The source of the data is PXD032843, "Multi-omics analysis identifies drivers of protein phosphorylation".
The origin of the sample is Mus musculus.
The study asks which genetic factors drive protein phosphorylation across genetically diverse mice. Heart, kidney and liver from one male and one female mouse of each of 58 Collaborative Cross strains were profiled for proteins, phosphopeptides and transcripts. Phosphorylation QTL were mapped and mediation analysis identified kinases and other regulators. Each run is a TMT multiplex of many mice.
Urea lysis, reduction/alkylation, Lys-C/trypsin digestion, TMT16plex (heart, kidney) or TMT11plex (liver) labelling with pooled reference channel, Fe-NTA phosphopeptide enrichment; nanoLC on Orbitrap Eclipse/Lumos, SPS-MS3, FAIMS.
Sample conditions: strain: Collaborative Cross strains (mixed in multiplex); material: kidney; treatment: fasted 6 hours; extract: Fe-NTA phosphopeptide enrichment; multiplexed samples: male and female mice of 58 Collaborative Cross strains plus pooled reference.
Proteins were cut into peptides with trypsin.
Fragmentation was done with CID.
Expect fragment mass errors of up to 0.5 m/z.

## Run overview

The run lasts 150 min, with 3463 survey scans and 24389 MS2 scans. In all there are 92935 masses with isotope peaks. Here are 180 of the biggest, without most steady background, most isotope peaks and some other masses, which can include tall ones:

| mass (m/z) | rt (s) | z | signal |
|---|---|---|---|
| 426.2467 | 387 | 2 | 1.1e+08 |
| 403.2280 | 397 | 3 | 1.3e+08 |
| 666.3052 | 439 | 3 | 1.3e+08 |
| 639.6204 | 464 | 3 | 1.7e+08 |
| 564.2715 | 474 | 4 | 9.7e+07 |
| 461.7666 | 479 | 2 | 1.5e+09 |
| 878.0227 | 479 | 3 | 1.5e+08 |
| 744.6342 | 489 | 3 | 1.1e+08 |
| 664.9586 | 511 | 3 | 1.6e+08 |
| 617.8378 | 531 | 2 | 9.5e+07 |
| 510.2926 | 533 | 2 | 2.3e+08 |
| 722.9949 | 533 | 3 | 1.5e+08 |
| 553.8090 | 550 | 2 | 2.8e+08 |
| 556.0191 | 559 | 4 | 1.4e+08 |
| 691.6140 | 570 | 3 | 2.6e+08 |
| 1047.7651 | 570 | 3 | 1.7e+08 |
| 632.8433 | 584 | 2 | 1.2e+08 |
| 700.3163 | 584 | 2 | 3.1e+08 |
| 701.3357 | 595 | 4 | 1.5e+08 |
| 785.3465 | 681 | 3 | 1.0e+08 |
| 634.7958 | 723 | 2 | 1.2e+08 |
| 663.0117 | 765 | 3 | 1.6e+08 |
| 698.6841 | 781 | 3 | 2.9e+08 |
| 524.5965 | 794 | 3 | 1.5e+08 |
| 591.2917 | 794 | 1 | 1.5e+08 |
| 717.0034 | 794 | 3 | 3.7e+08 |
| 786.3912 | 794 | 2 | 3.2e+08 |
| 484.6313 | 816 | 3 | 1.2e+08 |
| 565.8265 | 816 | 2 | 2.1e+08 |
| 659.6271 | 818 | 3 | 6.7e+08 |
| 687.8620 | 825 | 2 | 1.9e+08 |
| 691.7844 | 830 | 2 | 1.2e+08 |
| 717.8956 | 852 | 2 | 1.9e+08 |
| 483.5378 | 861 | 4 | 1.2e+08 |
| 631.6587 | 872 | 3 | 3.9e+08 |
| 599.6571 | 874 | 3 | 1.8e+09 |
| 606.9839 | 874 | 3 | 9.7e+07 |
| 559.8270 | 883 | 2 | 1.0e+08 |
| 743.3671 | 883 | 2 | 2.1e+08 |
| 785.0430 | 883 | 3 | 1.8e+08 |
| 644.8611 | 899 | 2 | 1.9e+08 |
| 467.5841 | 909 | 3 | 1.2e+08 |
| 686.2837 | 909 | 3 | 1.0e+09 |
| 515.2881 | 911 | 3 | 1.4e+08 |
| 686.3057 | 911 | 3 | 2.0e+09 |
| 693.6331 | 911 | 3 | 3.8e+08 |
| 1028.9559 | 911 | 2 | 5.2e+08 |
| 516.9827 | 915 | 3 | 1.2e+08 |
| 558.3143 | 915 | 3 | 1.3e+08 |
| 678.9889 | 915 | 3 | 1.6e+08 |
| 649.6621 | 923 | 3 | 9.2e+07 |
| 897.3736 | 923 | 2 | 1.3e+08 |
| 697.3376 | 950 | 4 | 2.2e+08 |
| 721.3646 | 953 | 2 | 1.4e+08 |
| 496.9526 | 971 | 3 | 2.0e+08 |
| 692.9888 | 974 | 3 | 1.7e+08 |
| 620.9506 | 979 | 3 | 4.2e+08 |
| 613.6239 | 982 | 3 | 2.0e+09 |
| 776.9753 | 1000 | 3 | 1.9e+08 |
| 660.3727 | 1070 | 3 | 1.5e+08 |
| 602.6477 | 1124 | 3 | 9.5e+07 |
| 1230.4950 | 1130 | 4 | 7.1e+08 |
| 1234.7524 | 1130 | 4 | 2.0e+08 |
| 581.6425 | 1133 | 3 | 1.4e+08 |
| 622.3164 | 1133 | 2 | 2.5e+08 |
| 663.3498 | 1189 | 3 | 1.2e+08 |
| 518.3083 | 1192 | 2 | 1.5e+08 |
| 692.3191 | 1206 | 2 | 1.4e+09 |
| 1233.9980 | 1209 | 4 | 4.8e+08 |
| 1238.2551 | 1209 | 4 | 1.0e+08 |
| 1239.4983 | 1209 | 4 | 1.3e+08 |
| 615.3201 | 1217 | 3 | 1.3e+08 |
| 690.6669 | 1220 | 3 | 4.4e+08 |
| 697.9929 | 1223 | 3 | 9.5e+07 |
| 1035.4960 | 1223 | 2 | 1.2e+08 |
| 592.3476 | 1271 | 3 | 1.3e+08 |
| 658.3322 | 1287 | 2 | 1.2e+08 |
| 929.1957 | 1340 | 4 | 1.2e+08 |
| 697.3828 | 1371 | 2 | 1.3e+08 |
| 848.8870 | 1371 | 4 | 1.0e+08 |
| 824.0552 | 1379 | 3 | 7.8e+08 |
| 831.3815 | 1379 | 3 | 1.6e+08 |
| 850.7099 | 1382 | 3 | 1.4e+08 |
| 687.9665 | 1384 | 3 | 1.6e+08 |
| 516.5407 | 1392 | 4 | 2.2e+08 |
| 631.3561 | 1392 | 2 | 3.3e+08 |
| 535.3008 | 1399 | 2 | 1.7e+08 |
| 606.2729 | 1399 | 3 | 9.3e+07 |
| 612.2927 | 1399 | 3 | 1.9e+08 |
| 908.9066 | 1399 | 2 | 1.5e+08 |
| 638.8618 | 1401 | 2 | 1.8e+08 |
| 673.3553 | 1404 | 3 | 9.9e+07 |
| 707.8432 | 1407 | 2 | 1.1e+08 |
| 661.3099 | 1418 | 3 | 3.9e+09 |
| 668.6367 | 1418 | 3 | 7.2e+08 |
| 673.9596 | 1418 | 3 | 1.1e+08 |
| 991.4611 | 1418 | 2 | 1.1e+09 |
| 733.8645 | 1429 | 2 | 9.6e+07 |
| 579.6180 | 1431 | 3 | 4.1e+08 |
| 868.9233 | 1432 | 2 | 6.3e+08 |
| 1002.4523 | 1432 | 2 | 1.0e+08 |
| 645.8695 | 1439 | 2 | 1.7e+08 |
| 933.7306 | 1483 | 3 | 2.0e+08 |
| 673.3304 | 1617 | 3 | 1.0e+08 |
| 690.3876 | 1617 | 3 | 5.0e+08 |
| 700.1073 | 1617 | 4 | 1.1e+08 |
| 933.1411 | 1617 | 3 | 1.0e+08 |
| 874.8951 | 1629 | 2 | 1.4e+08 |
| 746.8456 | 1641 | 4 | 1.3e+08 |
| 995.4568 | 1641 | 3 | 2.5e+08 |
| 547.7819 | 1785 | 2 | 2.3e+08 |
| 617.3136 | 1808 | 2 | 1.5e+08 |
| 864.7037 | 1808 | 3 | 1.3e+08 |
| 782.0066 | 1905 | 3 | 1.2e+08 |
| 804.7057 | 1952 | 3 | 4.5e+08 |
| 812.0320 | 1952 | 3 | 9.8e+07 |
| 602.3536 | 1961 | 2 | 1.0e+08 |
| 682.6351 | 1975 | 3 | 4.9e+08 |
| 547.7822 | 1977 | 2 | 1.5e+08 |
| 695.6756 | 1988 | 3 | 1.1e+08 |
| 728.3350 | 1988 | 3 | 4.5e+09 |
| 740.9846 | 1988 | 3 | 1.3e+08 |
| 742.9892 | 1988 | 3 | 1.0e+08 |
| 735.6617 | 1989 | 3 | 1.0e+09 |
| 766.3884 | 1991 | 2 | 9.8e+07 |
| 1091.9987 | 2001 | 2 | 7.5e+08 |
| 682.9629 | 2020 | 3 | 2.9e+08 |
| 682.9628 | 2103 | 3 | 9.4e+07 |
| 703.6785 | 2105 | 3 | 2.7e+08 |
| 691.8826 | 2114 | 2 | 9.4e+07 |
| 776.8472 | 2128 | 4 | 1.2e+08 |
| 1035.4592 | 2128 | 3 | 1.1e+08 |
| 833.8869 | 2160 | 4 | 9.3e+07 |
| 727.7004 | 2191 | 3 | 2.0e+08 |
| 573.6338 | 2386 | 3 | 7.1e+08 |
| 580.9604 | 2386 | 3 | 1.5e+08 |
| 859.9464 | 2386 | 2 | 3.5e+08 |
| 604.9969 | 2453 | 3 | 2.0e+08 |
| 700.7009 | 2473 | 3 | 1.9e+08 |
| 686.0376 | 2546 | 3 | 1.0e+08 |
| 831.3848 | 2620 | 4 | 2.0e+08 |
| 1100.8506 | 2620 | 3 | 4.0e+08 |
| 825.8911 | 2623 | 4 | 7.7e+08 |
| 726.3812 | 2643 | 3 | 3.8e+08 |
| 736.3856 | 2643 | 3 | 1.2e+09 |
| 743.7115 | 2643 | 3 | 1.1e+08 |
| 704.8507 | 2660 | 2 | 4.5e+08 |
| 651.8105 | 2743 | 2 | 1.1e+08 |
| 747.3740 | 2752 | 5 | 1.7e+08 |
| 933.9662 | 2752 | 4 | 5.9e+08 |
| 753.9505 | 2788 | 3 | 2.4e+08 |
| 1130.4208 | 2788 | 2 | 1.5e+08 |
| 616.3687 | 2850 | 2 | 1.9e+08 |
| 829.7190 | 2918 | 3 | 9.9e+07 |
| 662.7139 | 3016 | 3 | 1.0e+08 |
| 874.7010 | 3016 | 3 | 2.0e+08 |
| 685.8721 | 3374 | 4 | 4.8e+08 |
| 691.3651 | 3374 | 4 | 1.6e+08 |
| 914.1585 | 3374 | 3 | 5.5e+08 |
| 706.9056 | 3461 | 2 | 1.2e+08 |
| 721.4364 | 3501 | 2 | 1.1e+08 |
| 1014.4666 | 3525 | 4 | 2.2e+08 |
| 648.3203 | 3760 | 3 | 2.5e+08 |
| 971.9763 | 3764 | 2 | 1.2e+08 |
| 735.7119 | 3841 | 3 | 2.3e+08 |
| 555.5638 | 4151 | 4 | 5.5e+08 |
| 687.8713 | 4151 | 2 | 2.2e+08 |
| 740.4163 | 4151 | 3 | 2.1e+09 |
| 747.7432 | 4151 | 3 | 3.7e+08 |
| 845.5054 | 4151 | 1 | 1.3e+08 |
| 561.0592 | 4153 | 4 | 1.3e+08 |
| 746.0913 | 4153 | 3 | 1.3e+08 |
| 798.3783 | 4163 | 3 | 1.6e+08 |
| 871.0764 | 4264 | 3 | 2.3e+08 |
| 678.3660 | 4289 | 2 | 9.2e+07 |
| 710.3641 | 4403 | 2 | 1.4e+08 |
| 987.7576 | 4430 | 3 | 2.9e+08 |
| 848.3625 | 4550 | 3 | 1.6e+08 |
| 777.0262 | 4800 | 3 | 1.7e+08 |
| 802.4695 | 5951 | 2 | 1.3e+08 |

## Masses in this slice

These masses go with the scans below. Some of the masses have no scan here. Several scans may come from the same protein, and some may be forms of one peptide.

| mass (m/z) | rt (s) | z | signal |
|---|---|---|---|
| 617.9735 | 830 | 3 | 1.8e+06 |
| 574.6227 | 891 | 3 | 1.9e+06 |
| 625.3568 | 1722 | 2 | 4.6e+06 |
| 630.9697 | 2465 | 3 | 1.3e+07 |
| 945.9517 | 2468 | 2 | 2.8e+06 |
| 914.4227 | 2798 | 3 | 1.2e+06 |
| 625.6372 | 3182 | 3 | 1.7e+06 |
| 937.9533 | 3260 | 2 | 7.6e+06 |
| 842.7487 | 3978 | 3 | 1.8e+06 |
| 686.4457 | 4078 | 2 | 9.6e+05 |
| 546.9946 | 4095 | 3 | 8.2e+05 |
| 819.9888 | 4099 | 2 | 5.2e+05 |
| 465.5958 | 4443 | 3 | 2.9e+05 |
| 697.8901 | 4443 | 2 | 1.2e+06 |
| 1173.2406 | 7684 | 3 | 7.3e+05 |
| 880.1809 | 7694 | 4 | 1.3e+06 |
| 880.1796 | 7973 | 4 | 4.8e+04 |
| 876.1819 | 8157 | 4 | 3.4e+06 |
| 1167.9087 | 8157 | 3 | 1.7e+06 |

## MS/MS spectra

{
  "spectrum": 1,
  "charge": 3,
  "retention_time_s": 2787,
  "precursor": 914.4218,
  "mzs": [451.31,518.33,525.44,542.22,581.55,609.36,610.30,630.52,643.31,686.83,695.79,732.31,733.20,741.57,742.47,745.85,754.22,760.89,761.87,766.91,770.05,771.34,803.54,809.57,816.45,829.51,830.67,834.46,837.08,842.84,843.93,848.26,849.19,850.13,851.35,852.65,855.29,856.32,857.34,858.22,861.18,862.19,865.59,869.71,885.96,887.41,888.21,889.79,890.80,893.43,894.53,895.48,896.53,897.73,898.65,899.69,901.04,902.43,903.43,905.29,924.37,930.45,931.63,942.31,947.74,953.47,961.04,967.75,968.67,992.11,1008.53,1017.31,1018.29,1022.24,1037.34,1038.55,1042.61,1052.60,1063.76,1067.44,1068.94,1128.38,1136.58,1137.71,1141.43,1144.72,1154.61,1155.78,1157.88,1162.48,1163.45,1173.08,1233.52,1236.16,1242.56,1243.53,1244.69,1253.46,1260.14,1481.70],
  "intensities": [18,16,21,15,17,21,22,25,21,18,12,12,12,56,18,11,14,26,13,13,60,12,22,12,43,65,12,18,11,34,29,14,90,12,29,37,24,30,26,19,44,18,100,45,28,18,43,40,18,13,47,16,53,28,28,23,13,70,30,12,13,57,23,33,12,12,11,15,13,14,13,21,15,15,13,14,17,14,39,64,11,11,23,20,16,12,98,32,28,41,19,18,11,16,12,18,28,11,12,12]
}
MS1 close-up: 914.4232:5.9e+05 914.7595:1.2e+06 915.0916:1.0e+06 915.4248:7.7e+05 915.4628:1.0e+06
Best match: (tmtpro)-SGS(ph)SSYSYGPMVSHTSVTNVGPR [very low]; else (tmtpro)-SGSS(ph)SYSYGPMVSHTSVTNVGPR [very low]; else (tmtpro)-S(ph)GSSSYSYGPMVSHTSVTNVGPR [very low]; else (tmtpro)-SGSSS(ph)YSYGPMVSHTSVTNVGPR [very low]
These differ only in where the modification sits.
From: Parathyroid hormone/parathyroid hormone-related peptide receptor (Pth1r, P41593)
Fragment annotation (best match):
mz,ion
542.22,y5+
643.31,y6+
829.51,y8+
930.45,y9+
1067.44,y10+
1154.61,y11+
1481.70,y14+
741.57,y14++
770.05,y15++
851.35,y16++
1063.76,y20++
953.47,b6+
518.33,b3-H3PO4+
942.31,b7-H3PO4+
1162.48,b9-H3PO4+
1242.56,b9-H2O+
695.79,b11-H3PO4++
830.67,y8+ 13C
931.63,y9+ 13C
1155.78,y11+ 13C
1163.45,b9-H3PO4+ 13C

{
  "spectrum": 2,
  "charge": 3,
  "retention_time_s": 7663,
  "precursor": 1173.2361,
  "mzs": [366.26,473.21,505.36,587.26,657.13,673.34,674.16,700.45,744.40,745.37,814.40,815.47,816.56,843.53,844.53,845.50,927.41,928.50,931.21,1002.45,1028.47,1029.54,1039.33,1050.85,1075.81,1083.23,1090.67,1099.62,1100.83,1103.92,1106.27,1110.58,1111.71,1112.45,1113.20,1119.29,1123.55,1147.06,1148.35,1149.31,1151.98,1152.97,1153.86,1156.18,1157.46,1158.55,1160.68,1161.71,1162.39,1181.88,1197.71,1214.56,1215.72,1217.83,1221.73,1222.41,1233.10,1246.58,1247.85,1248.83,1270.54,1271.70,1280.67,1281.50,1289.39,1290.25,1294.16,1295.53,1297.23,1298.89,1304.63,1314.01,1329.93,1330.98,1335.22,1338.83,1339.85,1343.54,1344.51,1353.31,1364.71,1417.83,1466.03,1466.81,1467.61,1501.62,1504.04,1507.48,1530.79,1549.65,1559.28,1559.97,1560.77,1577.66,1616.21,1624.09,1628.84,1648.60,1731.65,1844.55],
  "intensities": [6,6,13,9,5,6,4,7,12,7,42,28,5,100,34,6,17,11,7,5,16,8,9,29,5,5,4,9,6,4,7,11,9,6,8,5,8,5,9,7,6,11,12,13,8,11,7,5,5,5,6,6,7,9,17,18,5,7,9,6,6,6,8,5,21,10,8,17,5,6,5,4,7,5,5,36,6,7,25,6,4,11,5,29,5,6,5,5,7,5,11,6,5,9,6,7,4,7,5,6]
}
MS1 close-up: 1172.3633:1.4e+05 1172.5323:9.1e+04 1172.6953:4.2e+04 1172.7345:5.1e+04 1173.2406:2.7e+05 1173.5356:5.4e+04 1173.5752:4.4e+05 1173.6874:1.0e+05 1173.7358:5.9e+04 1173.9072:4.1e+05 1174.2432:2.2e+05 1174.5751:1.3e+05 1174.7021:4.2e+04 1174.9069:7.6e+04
Best match: (tmtpro)-TVPAAVPGIC(cam)FLS(ph)GGM(ox)SEEDATLNLNAINR [moderate]; else (tmtpro)-TVPAAVPGIC(cam)FLSGGM(ox)S(ph)EEDATLNLNAINR [very low]
These differ only in where the modification sits.
From: Fructose-bisphosphate aldolase B (Aldob, Q91Y97)
Fragment annotation (best match):
mz,ion
473.21,y4+
587.26,y5+
700.45,y6+
814.40,y7+
927.41,y8+
1028.47,y9+
1099.62,y10+
1214.56,y11+
1050.85,y19++
505.36,b2+
673.34,b4+
744.40,b5+
843.53,b6+
1110.58,b9+
1270.54,b10+
1417.83,b11+
1530.79,b12+
1152.97,b19++
1280.67,y23-H2O++
1039.33,b18-H3PO4++
1289.39,y23++ or y24-H3PO4++
745.37,b5+ 13C
815.47,y7+ 13C
844.53,b6+ 13C
928.50,y8+ 13C
1029.54,y9+ 13C
1111.71,b9+ 13C

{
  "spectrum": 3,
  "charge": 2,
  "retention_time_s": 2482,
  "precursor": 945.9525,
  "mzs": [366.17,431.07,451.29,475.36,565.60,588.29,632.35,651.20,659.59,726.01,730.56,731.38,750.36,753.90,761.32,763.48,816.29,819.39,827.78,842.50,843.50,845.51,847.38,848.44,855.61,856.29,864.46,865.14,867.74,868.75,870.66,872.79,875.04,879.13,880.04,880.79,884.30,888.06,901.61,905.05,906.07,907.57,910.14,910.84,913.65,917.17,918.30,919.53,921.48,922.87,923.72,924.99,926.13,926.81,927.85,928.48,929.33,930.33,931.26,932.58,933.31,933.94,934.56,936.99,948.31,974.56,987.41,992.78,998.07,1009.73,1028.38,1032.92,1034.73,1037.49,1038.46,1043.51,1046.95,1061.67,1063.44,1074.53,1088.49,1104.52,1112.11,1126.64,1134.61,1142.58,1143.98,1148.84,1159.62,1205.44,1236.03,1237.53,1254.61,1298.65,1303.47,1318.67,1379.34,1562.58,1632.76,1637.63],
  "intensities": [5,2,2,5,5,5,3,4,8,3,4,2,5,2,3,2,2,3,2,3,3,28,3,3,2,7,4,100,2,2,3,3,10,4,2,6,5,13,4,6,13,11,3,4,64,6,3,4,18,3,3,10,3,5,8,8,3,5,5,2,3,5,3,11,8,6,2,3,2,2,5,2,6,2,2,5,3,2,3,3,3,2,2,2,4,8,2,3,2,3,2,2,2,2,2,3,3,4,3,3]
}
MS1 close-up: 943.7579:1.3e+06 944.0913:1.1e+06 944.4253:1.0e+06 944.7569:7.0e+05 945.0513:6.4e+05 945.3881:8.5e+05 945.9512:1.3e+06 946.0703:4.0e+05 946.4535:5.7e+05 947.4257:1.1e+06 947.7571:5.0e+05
Best match: (tmtpro)-GILAADES(ph)VGTM(ox)GNR [high]
From: Fructose-bisphosphate aldolase B (Aldob, Q91Y97)
Fragment annotation:
mz,ion
651.20,y6+
750.36,y7+
1303.47,y12+
475.36,b2+
659.59,b4+
730.56,b5+
845.51,b6+
974.56,b7+
819.39,y8-H3PO4+
1028.38,y9-H2O+
1063.44,y10-H3PO4+
1134.61,y11-H3PO4+
1205.44,y12-H3PO4+
1318.67,y13-H3PO4+
1043.51,b8-H3PO4+
1142.58,b9-H3PO4+
936.99,prec-H2O++
731.38,b5+ 13C

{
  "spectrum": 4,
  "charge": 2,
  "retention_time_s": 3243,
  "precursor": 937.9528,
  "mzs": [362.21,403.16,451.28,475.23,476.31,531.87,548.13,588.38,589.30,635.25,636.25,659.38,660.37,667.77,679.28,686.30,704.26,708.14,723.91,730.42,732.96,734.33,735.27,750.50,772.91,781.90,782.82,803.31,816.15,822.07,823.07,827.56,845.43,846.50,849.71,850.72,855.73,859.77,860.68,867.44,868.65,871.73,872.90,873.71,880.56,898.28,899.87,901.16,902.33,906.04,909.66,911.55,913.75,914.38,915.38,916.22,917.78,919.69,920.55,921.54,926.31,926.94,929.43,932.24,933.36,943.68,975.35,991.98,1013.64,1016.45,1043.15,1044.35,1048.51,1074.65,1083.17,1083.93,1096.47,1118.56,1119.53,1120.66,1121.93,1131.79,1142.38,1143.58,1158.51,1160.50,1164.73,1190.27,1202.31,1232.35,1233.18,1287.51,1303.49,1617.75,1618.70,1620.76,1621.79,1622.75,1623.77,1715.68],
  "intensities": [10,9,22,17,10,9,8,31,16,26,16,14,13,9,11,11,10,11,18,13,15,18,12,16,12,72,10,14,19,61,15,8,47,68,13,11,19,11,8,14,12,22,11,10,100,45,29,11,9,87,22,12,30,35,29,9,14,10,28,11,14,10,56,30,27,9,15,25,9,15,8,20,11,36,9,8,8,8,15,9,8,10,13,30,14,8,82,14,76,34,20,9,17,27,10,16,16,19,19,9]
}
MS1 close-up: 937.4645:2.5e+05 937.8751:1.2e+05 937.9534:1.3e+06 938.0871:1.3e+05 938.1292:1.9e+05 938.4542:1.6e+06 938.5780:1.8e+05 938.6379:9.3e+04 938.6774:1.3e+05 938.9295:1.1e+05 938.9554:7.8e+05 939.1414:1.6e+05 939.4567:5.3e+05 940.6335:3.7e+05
Compared with scan 3, the neutral mass is about 16.00 Da lighter. Recurring here: scan 3's b2+, b4+, b5+ and b6+. Shifted by that mass: scan 3's y6+ to 635.25, y7+ to 734.33, y12+ to 1287.51.
Best match: (tmtpro)-GILAADES(ph)VGTMGNR [moderate]; else (tmtpro)-GILAADESVGT(ph)MGNR [very low]
These differ only in where the modification sits.
From: Fructose-bisphosphate aldolase B (Aldob, Q91Y97)
Fragment annotation (best match):
mz,ion
635.25,y6+
734.33,y7+
901.16,y8+
451.28,y8++
1287.51,y12+
362.21,b1+
475.23,b2+
588.38,b3+
659.38,b4+
730.42,b5+
845.43,b6+
803.31,y8-H3PO4+
1118.56,y11-H3PO4+
827.56,b6-H2O+

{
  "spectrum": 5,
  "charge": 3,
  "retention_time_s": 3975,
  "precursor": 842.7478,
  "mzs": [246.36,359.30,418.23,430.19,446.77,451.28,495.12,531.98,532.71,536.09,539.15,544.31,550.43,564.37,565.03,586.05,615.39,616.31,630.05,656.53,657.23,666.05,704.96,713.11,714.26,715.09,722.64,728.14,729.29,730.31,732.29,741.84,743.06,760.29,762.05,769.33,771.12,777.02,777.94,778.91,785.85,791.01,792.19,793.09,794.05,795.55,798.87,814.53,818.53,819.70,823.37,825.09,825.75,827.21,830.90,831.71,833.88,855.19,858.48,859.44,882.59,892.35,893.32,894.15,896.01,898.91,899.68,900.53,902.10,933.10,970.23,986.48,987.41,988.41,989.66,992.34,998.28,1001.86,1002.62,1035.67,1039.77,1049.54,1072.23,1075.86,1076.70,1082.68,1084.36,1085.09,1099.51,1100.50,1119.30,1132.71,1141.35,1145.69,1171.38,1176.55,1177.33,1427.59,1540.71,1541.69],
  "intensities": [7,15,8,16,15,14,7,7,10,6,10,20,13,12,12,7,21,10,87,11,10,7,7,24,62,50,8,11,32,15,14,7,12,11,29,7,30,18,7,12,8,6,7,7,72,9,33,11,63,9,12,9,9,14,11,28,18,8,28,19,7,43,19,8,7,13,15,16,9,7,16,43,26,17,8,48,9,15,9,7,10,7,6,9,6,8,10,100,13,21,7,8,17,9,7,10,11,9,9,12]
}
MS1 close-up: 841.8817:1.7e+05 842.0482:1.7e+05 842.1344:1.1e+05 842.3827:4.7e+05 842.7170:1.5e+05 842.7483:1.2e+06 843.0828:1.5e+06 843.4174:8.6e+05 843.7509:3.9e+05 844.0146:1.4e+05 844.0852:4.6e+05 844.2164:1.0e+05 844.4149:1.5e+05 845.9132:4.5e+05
Best match: (tmtpro)-IADQC(cam)PSS(ph)LAIQENANALAR [high]; else (tmtpro)-IADQC(cam)PS(ph)SLAIQENANALAR [very low]
These differ only in where the modification sits.
From: Fructose-bisphosphate aldolase B (Aldob, Q91Y97)
Fragment annotation (best match):
mz,ion
359.30,y3+
430.19,y4+
544.31,y5+
615.39,y6+
729.29,y7+
858.48,y8+
986.48,y9+
1099.51,y10+
550.43,y10++
586.05,y11++
769.33,y14++
418.23,b1+
732.29,b4+
892.35,b5+
1427.59,b10+
714.26,b10++
1540.71,b11+
771.12,b11++
899.68,b13++
992.34,b15++
1141.35,b18++
1176.55,b19++
762.05,b11-H2O++
785.85,b12-H3PO4++
1035.67,b17-H3PO4++
616.31,y6+ 13C
730.31,y7+ 13C
859.44,y8+ 13C
893.32,b5+ 13C
987.41,y9+ 13C

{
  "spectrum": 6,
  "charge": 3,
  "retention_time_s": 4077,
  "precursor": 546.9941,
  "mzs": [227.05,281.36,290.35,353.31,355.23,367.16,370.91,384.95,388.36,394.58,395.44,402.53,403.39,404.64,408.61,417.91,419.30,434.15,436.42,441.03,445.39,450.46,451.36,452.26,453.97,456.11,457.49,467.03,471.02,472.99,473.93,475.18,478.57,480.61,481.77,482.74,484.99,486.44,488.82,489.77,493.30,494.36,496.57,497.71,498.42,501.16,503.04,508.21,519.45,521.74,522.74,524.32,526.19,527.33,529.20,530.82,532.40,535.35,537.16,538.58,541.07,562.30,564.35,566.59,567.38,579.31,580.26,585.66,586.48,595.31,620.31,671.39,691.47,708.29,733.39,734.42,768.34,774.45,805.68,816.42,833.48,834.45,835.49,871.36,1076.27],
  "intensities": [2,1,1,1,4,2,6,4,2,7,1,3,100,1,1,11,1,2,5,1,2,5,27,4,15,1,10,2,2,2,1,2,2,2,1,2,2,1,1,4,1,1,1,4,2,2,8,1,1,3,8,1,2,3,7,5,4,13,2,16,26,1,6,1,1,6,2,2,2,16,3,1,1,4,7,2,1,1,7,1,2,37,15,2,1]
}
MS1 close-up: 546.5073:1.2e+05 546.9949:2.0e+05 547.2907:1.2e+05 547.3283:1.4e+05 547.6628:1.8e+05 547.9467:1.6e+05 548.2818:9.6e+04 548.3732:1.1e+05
Best match: (tmtpro)-FPALTPEQK(tmtpro) [very high]
From: Fructose-bisphosphate aldolase B (Aldob, Q91Y97)
Fragment annotation:
mz,ion
451.36,y1+
579.31,y2+
708.29,y3+
403.39,y4++
453.97,y5++
452.26,b1+
620.31,b3+
733.39,b4+
834.45,b5+
417.91,b5++
530.82,b7++
595.31,b8++
457.49,b6-H2O++
521.74,b7-H2O++
541.07,prec-H2O+++
580.26,y2+ 13C
734.42,b4+ 13C
835.49,b5+ 13C

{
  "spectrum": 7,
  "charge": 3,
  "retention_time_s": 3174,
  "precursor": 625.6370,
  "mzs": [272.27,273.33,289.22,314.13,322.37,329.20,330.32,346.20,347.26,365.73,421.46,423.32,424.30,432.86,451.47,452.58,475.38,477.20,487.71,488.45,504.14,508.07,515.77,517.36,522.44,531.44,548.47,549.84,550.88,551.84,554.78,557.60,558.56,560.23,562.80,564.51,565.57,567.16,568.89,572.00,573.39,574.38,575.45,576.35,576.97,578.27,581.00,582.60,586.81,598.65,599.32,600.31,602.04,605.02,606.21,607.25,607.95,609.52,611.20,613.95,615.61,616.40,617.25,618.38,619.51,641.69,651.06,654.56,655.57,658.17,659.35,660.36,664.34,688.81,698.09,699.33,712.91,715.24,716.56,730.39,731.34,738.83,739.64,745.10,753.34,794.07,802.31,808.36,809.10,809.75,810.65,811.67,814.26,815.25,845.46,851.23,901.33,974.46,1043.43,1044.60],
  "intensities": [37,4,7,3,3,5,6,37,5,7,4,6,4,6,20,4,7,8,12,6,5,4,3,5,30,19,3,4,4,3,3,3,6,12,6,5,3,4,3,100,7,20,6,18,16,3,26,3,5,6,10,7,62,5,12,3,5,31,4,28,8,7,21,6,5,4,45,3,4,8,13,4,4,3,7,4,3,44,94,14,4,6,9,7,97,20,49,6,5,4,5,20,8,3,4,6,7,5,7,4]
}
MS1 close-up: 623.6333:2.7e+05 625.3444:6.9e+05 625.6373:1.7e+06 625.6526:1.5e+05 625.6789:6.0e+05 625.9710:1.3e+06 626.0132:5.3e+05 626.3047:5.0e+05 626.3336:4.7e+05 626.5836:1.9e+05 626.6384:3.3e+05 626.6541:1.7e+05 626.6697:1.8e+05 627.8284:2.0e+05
Against scan 3, the neutral mass is about 16.00 Da lighter. Recurring here: that scan's b2+, b4+, b5+, b6+ and b7+.
Best match: (tmtpro)-GILAADESVGT(ph)MGNR [very high]
From: Fructose-bisphosphate aldolase B (Aldob, Q91Y97)
Fragment annotation:
mz,ion
289.22,y2+
346.20,y3+
477.20,y4+
658.17,y5+
715.24,y6+
814.26,y7+
901.33,y8+
451.47,y8++
475.38,b2+
659.35,b4+
730.39,b5+
845.46,b6+
974.46,b7+
487.71,b7++
531.44,b8++
581.00,b9++
609.52,b10++
794.07,b13++
617.25,y6-H3PO4+
522.44,b8-H2O++
572.00,b9-H2O++
651.06,b11-H3PO4++
716.56,b12-H3PO4++
802.31,b14-H3PO4++
560.23,y5-H3PO4+ or a3+
618.38,y6-H3PO4+ 13C
660.36,b4+ 13C
731.34,b5+ 13C
815.25,y7+ 13C

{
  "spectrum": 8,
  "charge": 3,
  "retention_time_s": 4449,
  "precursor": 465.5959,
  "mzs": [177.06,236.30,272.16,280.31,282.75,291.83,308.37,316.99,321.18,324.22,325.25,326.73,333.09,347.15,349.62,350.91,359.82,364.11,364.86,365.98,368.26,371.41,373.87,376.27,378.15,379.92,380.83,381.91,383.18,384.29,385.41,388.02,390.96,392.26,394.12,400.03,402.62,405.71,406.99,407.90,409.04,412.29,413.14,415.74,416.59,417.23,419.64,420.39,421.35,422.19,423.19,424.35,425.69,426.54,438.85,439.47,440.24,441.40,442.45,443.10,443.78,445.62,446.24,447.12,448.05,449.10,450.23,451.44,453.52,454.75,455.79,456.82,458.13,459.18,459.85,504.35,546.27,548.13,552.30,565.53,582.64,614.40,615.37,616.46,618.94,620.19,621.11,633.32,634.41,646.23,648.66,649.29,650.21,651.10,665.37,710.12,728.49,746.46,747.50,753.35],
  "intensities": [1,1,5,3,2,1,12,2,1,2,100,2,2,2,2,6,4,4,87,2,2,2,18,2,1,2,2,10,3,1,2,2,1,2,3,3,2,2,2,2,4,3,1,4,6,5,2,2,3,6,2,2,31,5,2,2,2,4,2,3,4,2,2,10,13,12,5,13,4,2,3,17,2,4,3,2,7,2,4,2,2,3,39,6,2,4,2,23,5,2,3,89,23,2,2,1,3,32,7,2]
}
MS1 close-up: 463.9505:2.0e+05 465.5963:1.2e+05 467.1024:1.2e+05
Best match: (tmtpro)-AGLSLPLS(ph)PR [very high]
From: Parathyroid hormone/parathyroid hormone-related peptide receptor (Pth1r, P41593)
Fragment annotation:
mz,ion
272.16,y2+
552.30,y4+
649.29,y5+
325.25,y5++
381.91,y6++
425.69,y7++
546.27,b3+
633.32,b4+
746.46,b5+
373.87,b5++
615.37,b4-H2O+
364.86,b5-H2O++
616.46,b4-H2O+ 13C
634.41,b4+ 13C
650.21,y5+ 13C
747.50,b5+ 13C

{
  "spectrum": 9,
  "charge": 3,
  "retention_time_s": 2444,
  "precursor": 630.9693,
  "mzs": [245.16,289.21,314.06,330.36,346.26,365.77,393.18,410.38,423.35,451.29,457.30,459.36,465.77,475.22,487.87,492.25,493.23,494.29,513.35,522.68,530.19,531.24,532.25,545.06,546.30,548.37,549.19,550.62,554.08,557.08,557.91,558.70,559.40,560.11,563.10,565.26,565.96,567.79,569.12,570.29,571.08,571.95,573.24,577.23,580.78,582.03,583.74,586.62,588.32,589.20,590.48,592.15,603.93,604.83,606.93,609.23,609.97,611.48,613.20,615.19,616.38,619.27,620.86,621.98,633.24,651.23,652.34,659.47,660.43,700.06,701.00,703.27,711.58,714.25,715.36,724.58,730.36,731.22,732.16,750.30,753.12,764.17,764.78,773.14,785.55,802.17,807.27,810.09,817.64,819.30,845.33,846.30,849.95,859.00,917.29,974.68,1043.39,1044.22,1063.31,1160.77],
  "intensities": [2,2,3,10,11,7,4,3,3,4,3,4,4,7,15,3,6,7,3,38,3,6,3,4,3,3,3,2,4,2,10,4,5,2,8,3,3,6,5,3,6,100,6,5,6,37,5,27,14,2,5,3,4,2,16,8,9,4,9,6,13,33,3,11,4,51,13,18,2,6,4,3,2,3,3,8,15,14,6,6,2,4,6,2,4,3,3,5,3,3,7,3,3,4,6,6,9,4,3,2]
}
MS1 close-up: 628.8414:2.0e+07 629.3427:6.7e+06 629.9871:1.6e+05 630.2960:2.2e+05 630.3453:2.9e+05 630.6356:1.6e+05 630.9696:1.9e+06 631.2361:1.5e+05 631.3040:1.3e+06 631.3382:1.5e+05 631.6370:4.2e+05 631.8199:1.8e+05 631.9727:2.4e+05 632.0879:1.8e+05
The same neutral mass as scan 3, at another charge. Recurring here: that scan's b4+, b5+, y6+ and y7+.
Best match: (tmtpro)-GILAADES(ph)VGTM(ox)GNR [high]
From: Fructose-bisphosphate aldolase B (Aldob, Q91Y97)
Fragment annotation:
mz,ion
289.21,y2+
346.26,y3+
493.23,y4+
651.23,y6+
750.30,y7+
917.29,y8+
588.32,b3+
659.47,b4+
330.36,b4++
730.36,b5+
487.87,b7++
819.30,y8-H3PO4+
1043.39,b8-H3PO4+
522.68,b8-H3PO4++
724.58,b12-H3PO4++
589.20,b3+ 13C
660.43,b4+ 13C
1044.22,b8-H3PO4+ 13C

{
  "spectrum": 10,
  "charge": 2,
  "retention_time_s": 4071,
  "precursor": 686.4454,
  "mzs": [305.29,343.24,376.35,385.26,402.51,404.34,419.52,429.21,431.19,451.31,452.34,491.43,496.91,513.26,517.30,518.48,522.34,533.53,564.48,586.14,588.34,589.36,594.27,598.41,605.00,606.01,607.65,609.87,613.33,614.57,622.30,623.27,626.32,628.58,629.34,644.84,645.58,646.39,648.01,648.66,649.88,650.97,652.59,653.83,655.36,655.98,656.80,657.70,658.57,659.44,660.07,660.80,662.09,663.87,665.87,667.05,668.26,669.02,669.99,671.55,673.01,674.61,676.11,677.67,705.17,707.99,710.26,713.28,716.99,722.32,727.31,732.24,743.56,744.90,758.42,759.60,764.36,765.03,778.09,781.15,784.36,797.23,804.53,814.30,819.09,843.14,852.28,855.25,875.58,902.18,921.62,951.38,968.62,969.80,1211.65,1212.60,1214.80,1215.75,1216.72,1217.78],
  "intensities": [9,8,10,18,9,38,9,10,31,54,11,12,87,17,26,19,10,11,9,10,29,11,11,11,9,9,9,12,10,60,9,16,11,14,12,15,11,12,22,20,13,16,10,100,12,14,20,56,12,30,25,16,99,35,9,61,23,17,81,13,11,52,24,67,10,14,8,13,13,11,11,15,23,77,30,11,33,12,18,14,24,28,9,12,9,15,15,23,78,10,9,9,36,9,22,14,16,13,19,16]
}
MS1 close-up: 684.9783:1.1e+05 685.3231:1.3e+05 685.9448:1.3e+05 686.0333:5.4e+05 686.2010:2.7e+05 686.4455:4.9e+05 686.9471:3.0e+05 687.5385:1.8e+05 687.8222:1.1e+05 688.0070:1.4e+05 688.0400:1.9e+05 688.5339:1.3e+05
Best match: (tmtpro)-VLAAVYK(tmtpro) [moderate]
From: Fructose-bisphosphate aldolase B (Aldob, Q91Y97) (or a close relative), if the peptide is right
Fragment annotation:
mz,ion
451.31,y1+
614.57,y2+
713.28,y3+
784.36,y4+
968.62,y6+
404.34,b1+
517.30,b2+
588.34,b3+
659.44,b4+
758.42,b5+
921.62,b6+
376.35,a1+
677.67,prec-H2O++
452.34,y1+ 13C
589.36,b3+ 13C
759.60,b5+ 13C
969.80,y6+ 13C

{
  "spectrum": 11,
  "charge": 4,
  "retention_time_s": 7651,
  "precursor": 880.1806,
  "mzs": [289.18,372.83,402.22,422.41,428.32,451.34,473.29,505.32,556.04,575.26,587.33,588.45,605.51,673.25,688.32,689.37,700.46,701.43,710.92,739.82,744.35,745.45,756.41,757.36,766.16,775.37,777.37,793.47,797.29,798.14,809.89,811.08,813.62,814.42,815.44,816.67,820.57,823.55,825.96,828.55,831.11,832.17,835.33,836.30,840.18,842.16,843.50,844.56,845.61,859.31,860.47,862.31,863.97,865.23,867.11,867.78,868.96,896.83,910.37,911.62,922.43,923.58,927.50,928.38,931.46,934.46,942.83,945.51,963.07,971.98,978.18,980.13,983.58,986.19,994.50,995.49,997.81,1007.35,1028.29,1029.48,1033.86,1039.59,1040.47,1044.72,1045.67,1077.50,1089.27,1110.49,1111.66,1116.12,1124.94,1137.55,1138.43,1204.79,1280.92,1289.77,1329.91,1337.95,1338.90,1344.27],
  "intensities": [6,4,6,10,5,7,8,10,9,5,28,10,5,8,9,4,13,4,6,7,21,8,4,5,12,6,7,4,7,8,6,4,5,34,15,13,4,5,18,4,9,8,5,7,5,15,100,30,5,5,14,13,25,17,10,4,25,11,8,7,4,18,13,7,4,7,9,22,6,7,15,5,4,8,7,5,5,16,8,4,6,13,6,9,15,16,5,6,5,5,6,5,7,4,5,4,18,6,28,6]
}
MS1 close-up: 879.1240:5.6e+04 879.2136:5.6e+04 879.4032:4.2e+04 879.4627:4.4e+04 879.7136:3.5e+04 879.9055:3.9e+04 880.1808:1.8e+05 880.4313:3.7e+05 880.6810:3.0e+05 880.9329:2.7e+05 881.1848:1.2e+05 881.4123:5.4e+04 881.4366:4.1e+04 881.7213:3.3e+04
Best match: (tmtpro)-TVPAAVPGIC(cam)FLSGGM(ox)S(ph)EEDATLNLNAINR [low]; else (tmtpro)-TVPAAVPGIC(cam)FLSGGM(ox)SEEDAT(ph)LNLNAINR [very low]; else (tmtpro)-TVPAAVPGIC(cam)FLS(ph)GGM(ox)SEEDATLNLNAINR [very low]
These differ only in where the modification sits.
From: Fructose-bisphosphate aldolase B (Aldob, Q91Y97)
Fragment annotation (best match):
mz,ion
289.18,y2+
402.22,y3+
473.29,y4+
587.33,y5+
700.46,y6+
814.42,y7+
927.50,y8+
994.50,y18++
505.32,b2+
744.35,b5+
843.50,b6+
422.41,b6++
945.51,y18-H3PO4++
1338.90,y25-H3PO4++
588.45,y5+ 13C
701.43,y6+ 13C
745.45,b5+ 13C
815.44,y7+ 13C
844.56,b6+ 13C
928.38,y8+ 13C

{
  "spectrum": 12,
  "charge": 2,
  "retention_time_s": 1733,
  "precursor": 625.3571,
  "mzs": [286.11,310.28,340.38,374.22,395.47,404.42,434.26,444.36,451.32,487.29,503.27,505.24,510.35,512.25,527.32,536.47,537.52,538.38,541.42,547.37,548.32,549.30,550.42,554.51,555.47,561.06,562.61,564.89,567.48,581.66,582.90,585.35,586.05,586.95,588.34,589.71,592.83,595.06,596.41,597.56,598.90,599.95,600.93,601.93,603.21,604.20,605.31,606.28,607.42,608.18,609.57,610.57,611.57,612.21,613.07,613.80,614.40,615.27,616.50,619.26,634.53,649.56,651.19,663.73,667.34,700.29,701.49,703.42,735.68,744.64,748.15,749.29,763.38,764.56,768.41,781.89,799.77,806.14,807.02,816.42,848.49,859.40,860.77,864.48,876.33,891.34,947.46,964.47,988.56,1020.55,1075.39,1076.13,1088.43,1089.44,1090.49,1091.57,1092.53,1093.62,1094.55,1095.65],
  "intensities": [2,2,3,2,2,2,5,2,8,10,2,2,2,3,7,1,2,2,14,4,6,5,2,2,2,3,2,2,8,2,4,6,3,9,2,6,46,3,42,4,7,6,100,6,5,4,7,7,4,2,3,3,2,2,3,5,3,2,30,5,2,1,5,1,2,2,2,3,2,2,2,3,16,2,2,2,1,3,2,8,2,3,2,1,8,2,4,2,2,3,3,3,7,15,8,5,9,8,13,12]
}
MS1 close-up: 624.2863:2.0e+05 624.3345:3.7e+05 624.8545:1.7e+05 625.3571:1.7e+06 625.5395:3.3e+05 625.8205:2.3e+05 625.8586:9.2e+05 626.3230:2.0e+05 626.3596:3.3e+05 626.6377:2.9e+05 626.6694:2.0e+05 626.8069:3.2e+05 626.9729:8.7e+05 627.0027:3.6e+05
Best match: (tmtpro)-ELSEIAQR [high]
From: Fructose-bisphosphate aldolase B (Aldob, Q91Y97)
Fragment annotation:
mz,ion
487.29,y4+
703.42,y6+
816.42,y7+
434.26,b1+
547.37,b2+
763.38,b4+
947.46,b6+
606.28,a3+
616.50,prec-H2O++
764.56,b4+ 13C

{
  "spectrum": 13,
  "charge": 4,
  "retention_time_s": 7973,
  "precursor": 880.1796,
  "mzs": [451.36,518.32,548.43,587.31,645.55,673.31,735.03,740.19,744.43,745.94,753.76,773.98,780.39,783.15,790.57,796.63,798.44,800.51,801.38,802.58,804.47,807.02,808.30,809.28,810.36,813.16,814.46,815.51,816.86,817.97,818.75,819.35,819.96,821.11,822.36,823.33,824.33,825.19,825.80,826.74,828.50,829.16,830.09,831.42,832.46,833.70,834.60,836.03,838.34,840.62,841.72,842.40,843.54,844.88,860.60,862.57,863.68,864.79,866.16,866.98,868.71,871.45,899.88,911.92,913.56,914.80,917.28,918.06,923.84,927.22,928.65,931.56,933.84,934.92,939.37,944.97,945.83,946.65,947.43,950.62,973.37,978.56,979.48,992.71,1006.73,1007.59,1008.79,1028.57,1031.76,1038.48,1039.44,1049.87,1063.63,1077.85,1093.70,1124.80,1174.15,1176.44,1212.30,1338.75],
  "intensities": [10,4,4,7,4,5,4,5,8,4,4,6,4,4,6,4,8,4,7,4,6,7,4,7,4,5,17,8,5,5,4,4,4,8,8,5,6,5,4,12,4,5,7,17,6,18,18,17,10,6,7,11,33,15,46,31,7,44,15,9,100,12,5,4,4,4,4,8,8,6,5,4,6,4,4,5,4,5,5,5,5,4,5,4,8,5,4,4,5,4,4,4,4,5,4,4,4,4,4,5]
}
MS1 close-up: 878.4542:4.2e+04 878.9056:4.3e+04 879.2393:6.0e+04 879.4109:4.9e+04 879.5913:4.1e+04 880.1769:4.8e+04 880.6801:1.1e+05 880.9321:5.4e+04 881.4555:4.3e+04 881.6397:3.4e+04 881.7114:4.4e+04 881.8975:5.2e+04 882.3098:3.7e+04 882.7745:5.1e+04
Best match: (tmtpro)-TVPAAVPGIC(cam)FLSGGM(ox)S(ph)EEDATLNLNAINR [low]; else (tmtpro)-TVPAAVPGIC(cam)FLS(ph)GGM(ox)SEEDATLNLNAINR [very low]; else (tmtpro)-TVPAAVPGIC(cam)FLSGGM(ox)SEEDAT(ph)LNLNAINR [very low]
These differ only in where the modification sits.
From: Fructose-bisphosphate aldolase B (Aldob, Q91Y97)
Fragment annotation (best match):
mz,ion
587.31,y5+
814.46,y7+
1028.57,y9+
744.43,b5+
843.54,b6+
844.88,y15-H3PO4++
815.51,y7+ 13C

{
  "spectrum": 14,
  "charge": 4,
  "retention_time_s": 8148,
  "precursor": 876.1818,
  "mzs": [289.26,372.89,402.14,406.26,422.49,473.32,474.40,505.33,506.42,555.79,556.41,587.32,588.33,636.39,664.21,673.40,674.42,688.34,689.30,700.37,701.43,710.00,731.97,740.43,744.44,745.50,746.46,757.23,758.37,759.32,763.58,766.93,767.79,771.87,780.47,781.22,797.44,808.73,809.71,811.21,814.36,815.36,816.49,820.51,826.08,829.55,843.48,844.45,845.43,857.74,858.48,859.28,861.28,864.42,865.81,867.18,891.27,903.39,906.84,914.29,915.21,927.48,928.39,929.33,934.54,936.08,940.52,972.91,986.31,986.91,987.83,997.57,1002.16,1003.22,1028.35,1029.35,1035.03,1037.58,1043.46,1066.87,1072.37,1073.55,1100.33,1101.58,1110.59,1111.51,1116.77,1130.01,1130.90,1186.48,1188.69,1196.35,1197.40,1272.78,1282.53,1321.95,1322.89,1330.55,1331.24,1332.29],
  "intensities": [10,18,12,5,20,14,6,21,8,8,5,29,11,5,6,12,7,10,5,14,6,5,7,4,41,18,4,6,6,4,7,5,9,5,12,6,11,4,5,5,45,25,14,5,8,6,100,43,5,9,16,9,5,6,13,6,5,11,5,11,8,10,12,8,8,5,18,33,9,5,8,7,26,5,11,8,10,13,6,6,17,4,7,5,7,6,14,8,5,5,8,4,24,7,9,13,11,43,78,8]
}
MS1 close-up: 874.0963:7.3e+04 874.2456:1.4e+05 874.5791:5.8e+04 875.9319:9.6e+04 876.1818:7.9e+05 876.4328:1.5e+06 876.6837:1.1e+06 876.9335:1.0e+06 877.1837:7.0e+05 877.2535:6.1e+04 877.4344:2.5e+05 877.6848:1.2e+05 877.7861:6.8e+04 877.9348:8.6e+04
Best match: (tmtpro)-TVPAAVPGIC(cam)FLS(ph)GGMSEEDATLNLNAINR [low]; else (tmtpro)-TVPAAVPGIC(cam)FLSGGMS(ph)EEDATLNLNAINR [low]; else (tmtpro)-TVPAAVPGIC(cam)FLSGGMSEEDAT(ph)LNLNAINR [very low]
These differ only in where the modification sits.
From: Fructose-bisphosphate aldolase B (Aldob, Q91Y97)
Fragment annotation (best match):
mz,ion
289.26,y2+
402.14,y3+
473.32,y4+
587.32,y5+
700.37,y6+
814.36,y7+
927.48,y8+
780.47,y14++
903.39,y17++
986.31,y18++
1116.77,y20++
1330.55,y24++
406.26,b1+
505.33,b2+
673.40,b4+
744.44,b5+
372.89,b5++
843.48,b6+
940.52,b7+
997.57,b8+
1110.59,b9+
797.44,y7-NH3+
857.74,b15-H3PO4++
1188.69,b21-H3PO4++
474.40,y4+ 13C
506.42,b2+ 13C
588.33,y5+ 13C
674.42,b4+ 13C
701.43,y6+ 13C
745.50,b5+ 13C
815.36,y7+ 13C
844.45,b6+ 13C

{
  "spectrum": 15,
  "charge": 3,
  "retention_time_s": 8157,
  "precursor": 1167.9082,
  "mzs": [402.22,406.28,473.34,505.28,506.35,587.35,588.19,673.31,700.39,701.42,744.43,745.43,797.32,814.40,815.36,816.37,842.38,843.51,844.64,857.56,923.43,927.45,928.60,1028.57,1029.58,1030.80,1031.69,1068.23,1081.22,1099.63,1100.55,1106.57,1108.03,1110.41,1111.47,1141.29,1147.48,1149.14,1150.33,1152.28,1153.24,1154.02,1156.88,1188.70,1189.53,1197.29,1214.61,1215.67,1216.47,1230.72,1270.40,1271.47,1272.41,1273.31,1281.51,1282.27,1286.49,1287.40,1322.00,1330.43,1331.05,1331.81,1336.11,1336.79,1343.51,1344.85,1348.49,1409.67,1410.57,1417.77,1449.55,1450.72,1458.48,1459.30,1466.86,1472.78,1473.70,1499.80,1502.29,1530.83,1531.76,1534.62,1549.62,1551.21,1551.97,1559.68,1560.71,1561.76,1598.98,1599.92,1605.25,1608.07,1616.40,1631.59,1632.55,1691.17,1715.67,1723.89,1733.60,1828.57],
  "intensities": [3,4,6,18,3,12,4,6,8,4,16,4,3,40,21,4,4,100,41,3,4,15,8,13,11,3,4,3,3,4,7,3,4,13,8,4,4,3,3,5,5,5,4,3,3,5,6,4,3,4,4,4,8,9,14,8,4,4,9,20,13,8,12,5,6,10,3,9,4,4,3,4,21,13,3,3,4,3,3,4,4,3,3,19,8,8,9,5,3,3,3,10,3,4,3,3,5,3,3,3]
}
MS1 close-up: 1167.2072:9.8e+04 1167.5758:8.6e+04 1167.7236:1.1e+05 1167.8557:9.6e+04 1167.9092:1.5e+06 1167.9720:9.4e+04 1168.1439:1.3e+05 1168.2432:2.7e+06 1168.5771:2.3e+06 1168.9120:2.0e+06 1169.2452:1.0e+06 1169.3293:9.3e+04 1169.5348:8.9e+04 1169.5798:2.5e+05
Best match: (tmtpro)-TVPAAVPGIC(cam)FLS(ph)GGMSEEDATLNLNAINR [high]; else (tmtpro)-TVPAAVPGIC(cam)FLSGGMS(ph)EEDATLNLNAINR [very low]
These differ only in where the modification sits.
From: Fructose-bisphosphate aldolase B (Aldob, Q91Y97)
Fragment annotation (best match):
mz,ion
402.22,y3+
473.34,y4+
587.35,y5+
700.39,y6+
814.40,y7+
927.45,y8+
1028.57,y9+
1099.63,y10+
1214.61,y11+
1472.78,y13+
1559.68,y14+
1281.51,y23++
406.28,b1+
505.28,b2+
673.31,b4+
744.43,b5+
843.51,b6+
1417.77,b11+
1530.83,b12+
1344.85,b23++
1458.48,b25++
1551.21,b27++
1147.48,y21-H3PO4++
857.56,b15-H3PO4++
1188.70,b21-H3PO4++
1409.67,b25-H3PO4++
1330.43,y24++ or y25-H3PO4++
1336.11,b23-H2O++ or b23-NH3++
506.35,b2+ 13C
588.19,y5+ 13C
701.42,y6+ 13C
745.43,b5+ 13C
815.36,y7+ 13C
844.64,b6+ 13C
928.60,y8+ 13C
1029.58,y9+ 13C
1215.67,y11+ 13C
1531.76,b12+ 13C

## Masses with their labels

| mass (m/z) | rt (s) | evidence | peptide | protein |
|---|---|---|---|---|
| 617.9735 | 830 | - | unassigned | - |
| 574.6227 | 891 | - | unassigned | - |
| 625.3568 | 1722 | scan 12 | (tmtpro)-ELSEIAQR | Aldob |
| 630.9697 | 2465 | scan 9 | (tmtpro)-GILAADES(ph)VGTM(ox)GNR | Aldob |
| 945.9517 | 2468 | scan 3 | (tmtpro)-GILAADES(ph)VGTM(ox)GNR | Aldob |
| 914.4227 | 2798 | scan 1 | (tmtpro)-SGS(ph)SSYSYGPMVSHTSVTNVGPR (site uncertain) | Pth1r |
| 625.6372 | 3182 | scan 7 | (tmtpro)-GILAADESVGT(ph)MGNR | Aldob |
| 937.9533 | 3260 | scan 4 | (tmtpro)-GILAADES(ph)VGTMGNR (site uncertain) | Aldob |
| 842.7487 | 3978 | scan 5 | (tmtpro)-IADQC(cam)PSS(ph)LAIQENANALAR (site uncertain) | Aldob |
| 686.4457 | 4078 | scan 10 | (tmtpro)-VLAAVYK(tmtpro) (uncertain) | Aldob (or a close relative), if the peptide is right |
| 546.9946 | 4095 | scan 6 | (tmtpro)-FPALTPEQK(tmtpro) | Aldob |
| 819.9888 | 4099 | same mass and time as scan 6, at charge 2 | (tmtpro)-FPALTPEQK(tmtpro) | Aldob |
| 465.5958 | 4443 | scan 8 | (tmtpro)-AGLSLPLS(ph)PR | Pth1r |
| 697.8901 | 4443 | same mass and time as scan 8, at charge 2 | (tmtpro)-AGLSLPLS(ph)PR | Pth1r |
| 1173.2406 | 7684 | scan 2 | (tmtpro)-TVPAAVPGIC(cam)FLS(ph)GGM(ox)SEEDATLNLNAINR (site uncertain) | Aldob |
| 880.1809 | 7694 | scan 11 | (tmtpro)-TVPAAVPGIC(cam)FLSGGM(ox)S(ph)EEDATLNLNAINR (site uncertain) | Aldob |
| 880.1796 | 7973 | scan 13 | (tmtpro)-TVPAAVPGIC(cam)FLSGGM(ox)S(ph)EEDATLNLNAINR (site uncertain) | Aldob |
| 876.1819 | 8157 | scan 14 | (tmtpro)-TVPAAVPGIC(cam)FLS(ph)GGMSEEDATLNLNAINR (site uncertain) | Aldob |
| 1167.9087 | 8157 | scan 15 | (tmtpro)-TVPAAVPGIC(cam)FLS(ph)GGMSEEDATLNLNAINR (site uncertain) | Aldob |

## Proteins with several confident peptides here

- Scans 1 and 8: 2 peptides of Parathyroid hormone/parathyroid hormone-related peptide receptor (Pth1r, P41593). These scans cover residues 489-521 of its 591 residues.
- Scans 2, 3, 4, 5, 6, 7, 9, 11, 12, 13, 14 and 15: 5 peptides of Fructose-bisphosphate aldolase B (Aldob, Q91Y97). These scans cover residues 5-13, 15-22, 29-43, 154-173 and 260-289 of its 364 residues. Scan 10 may belong here too.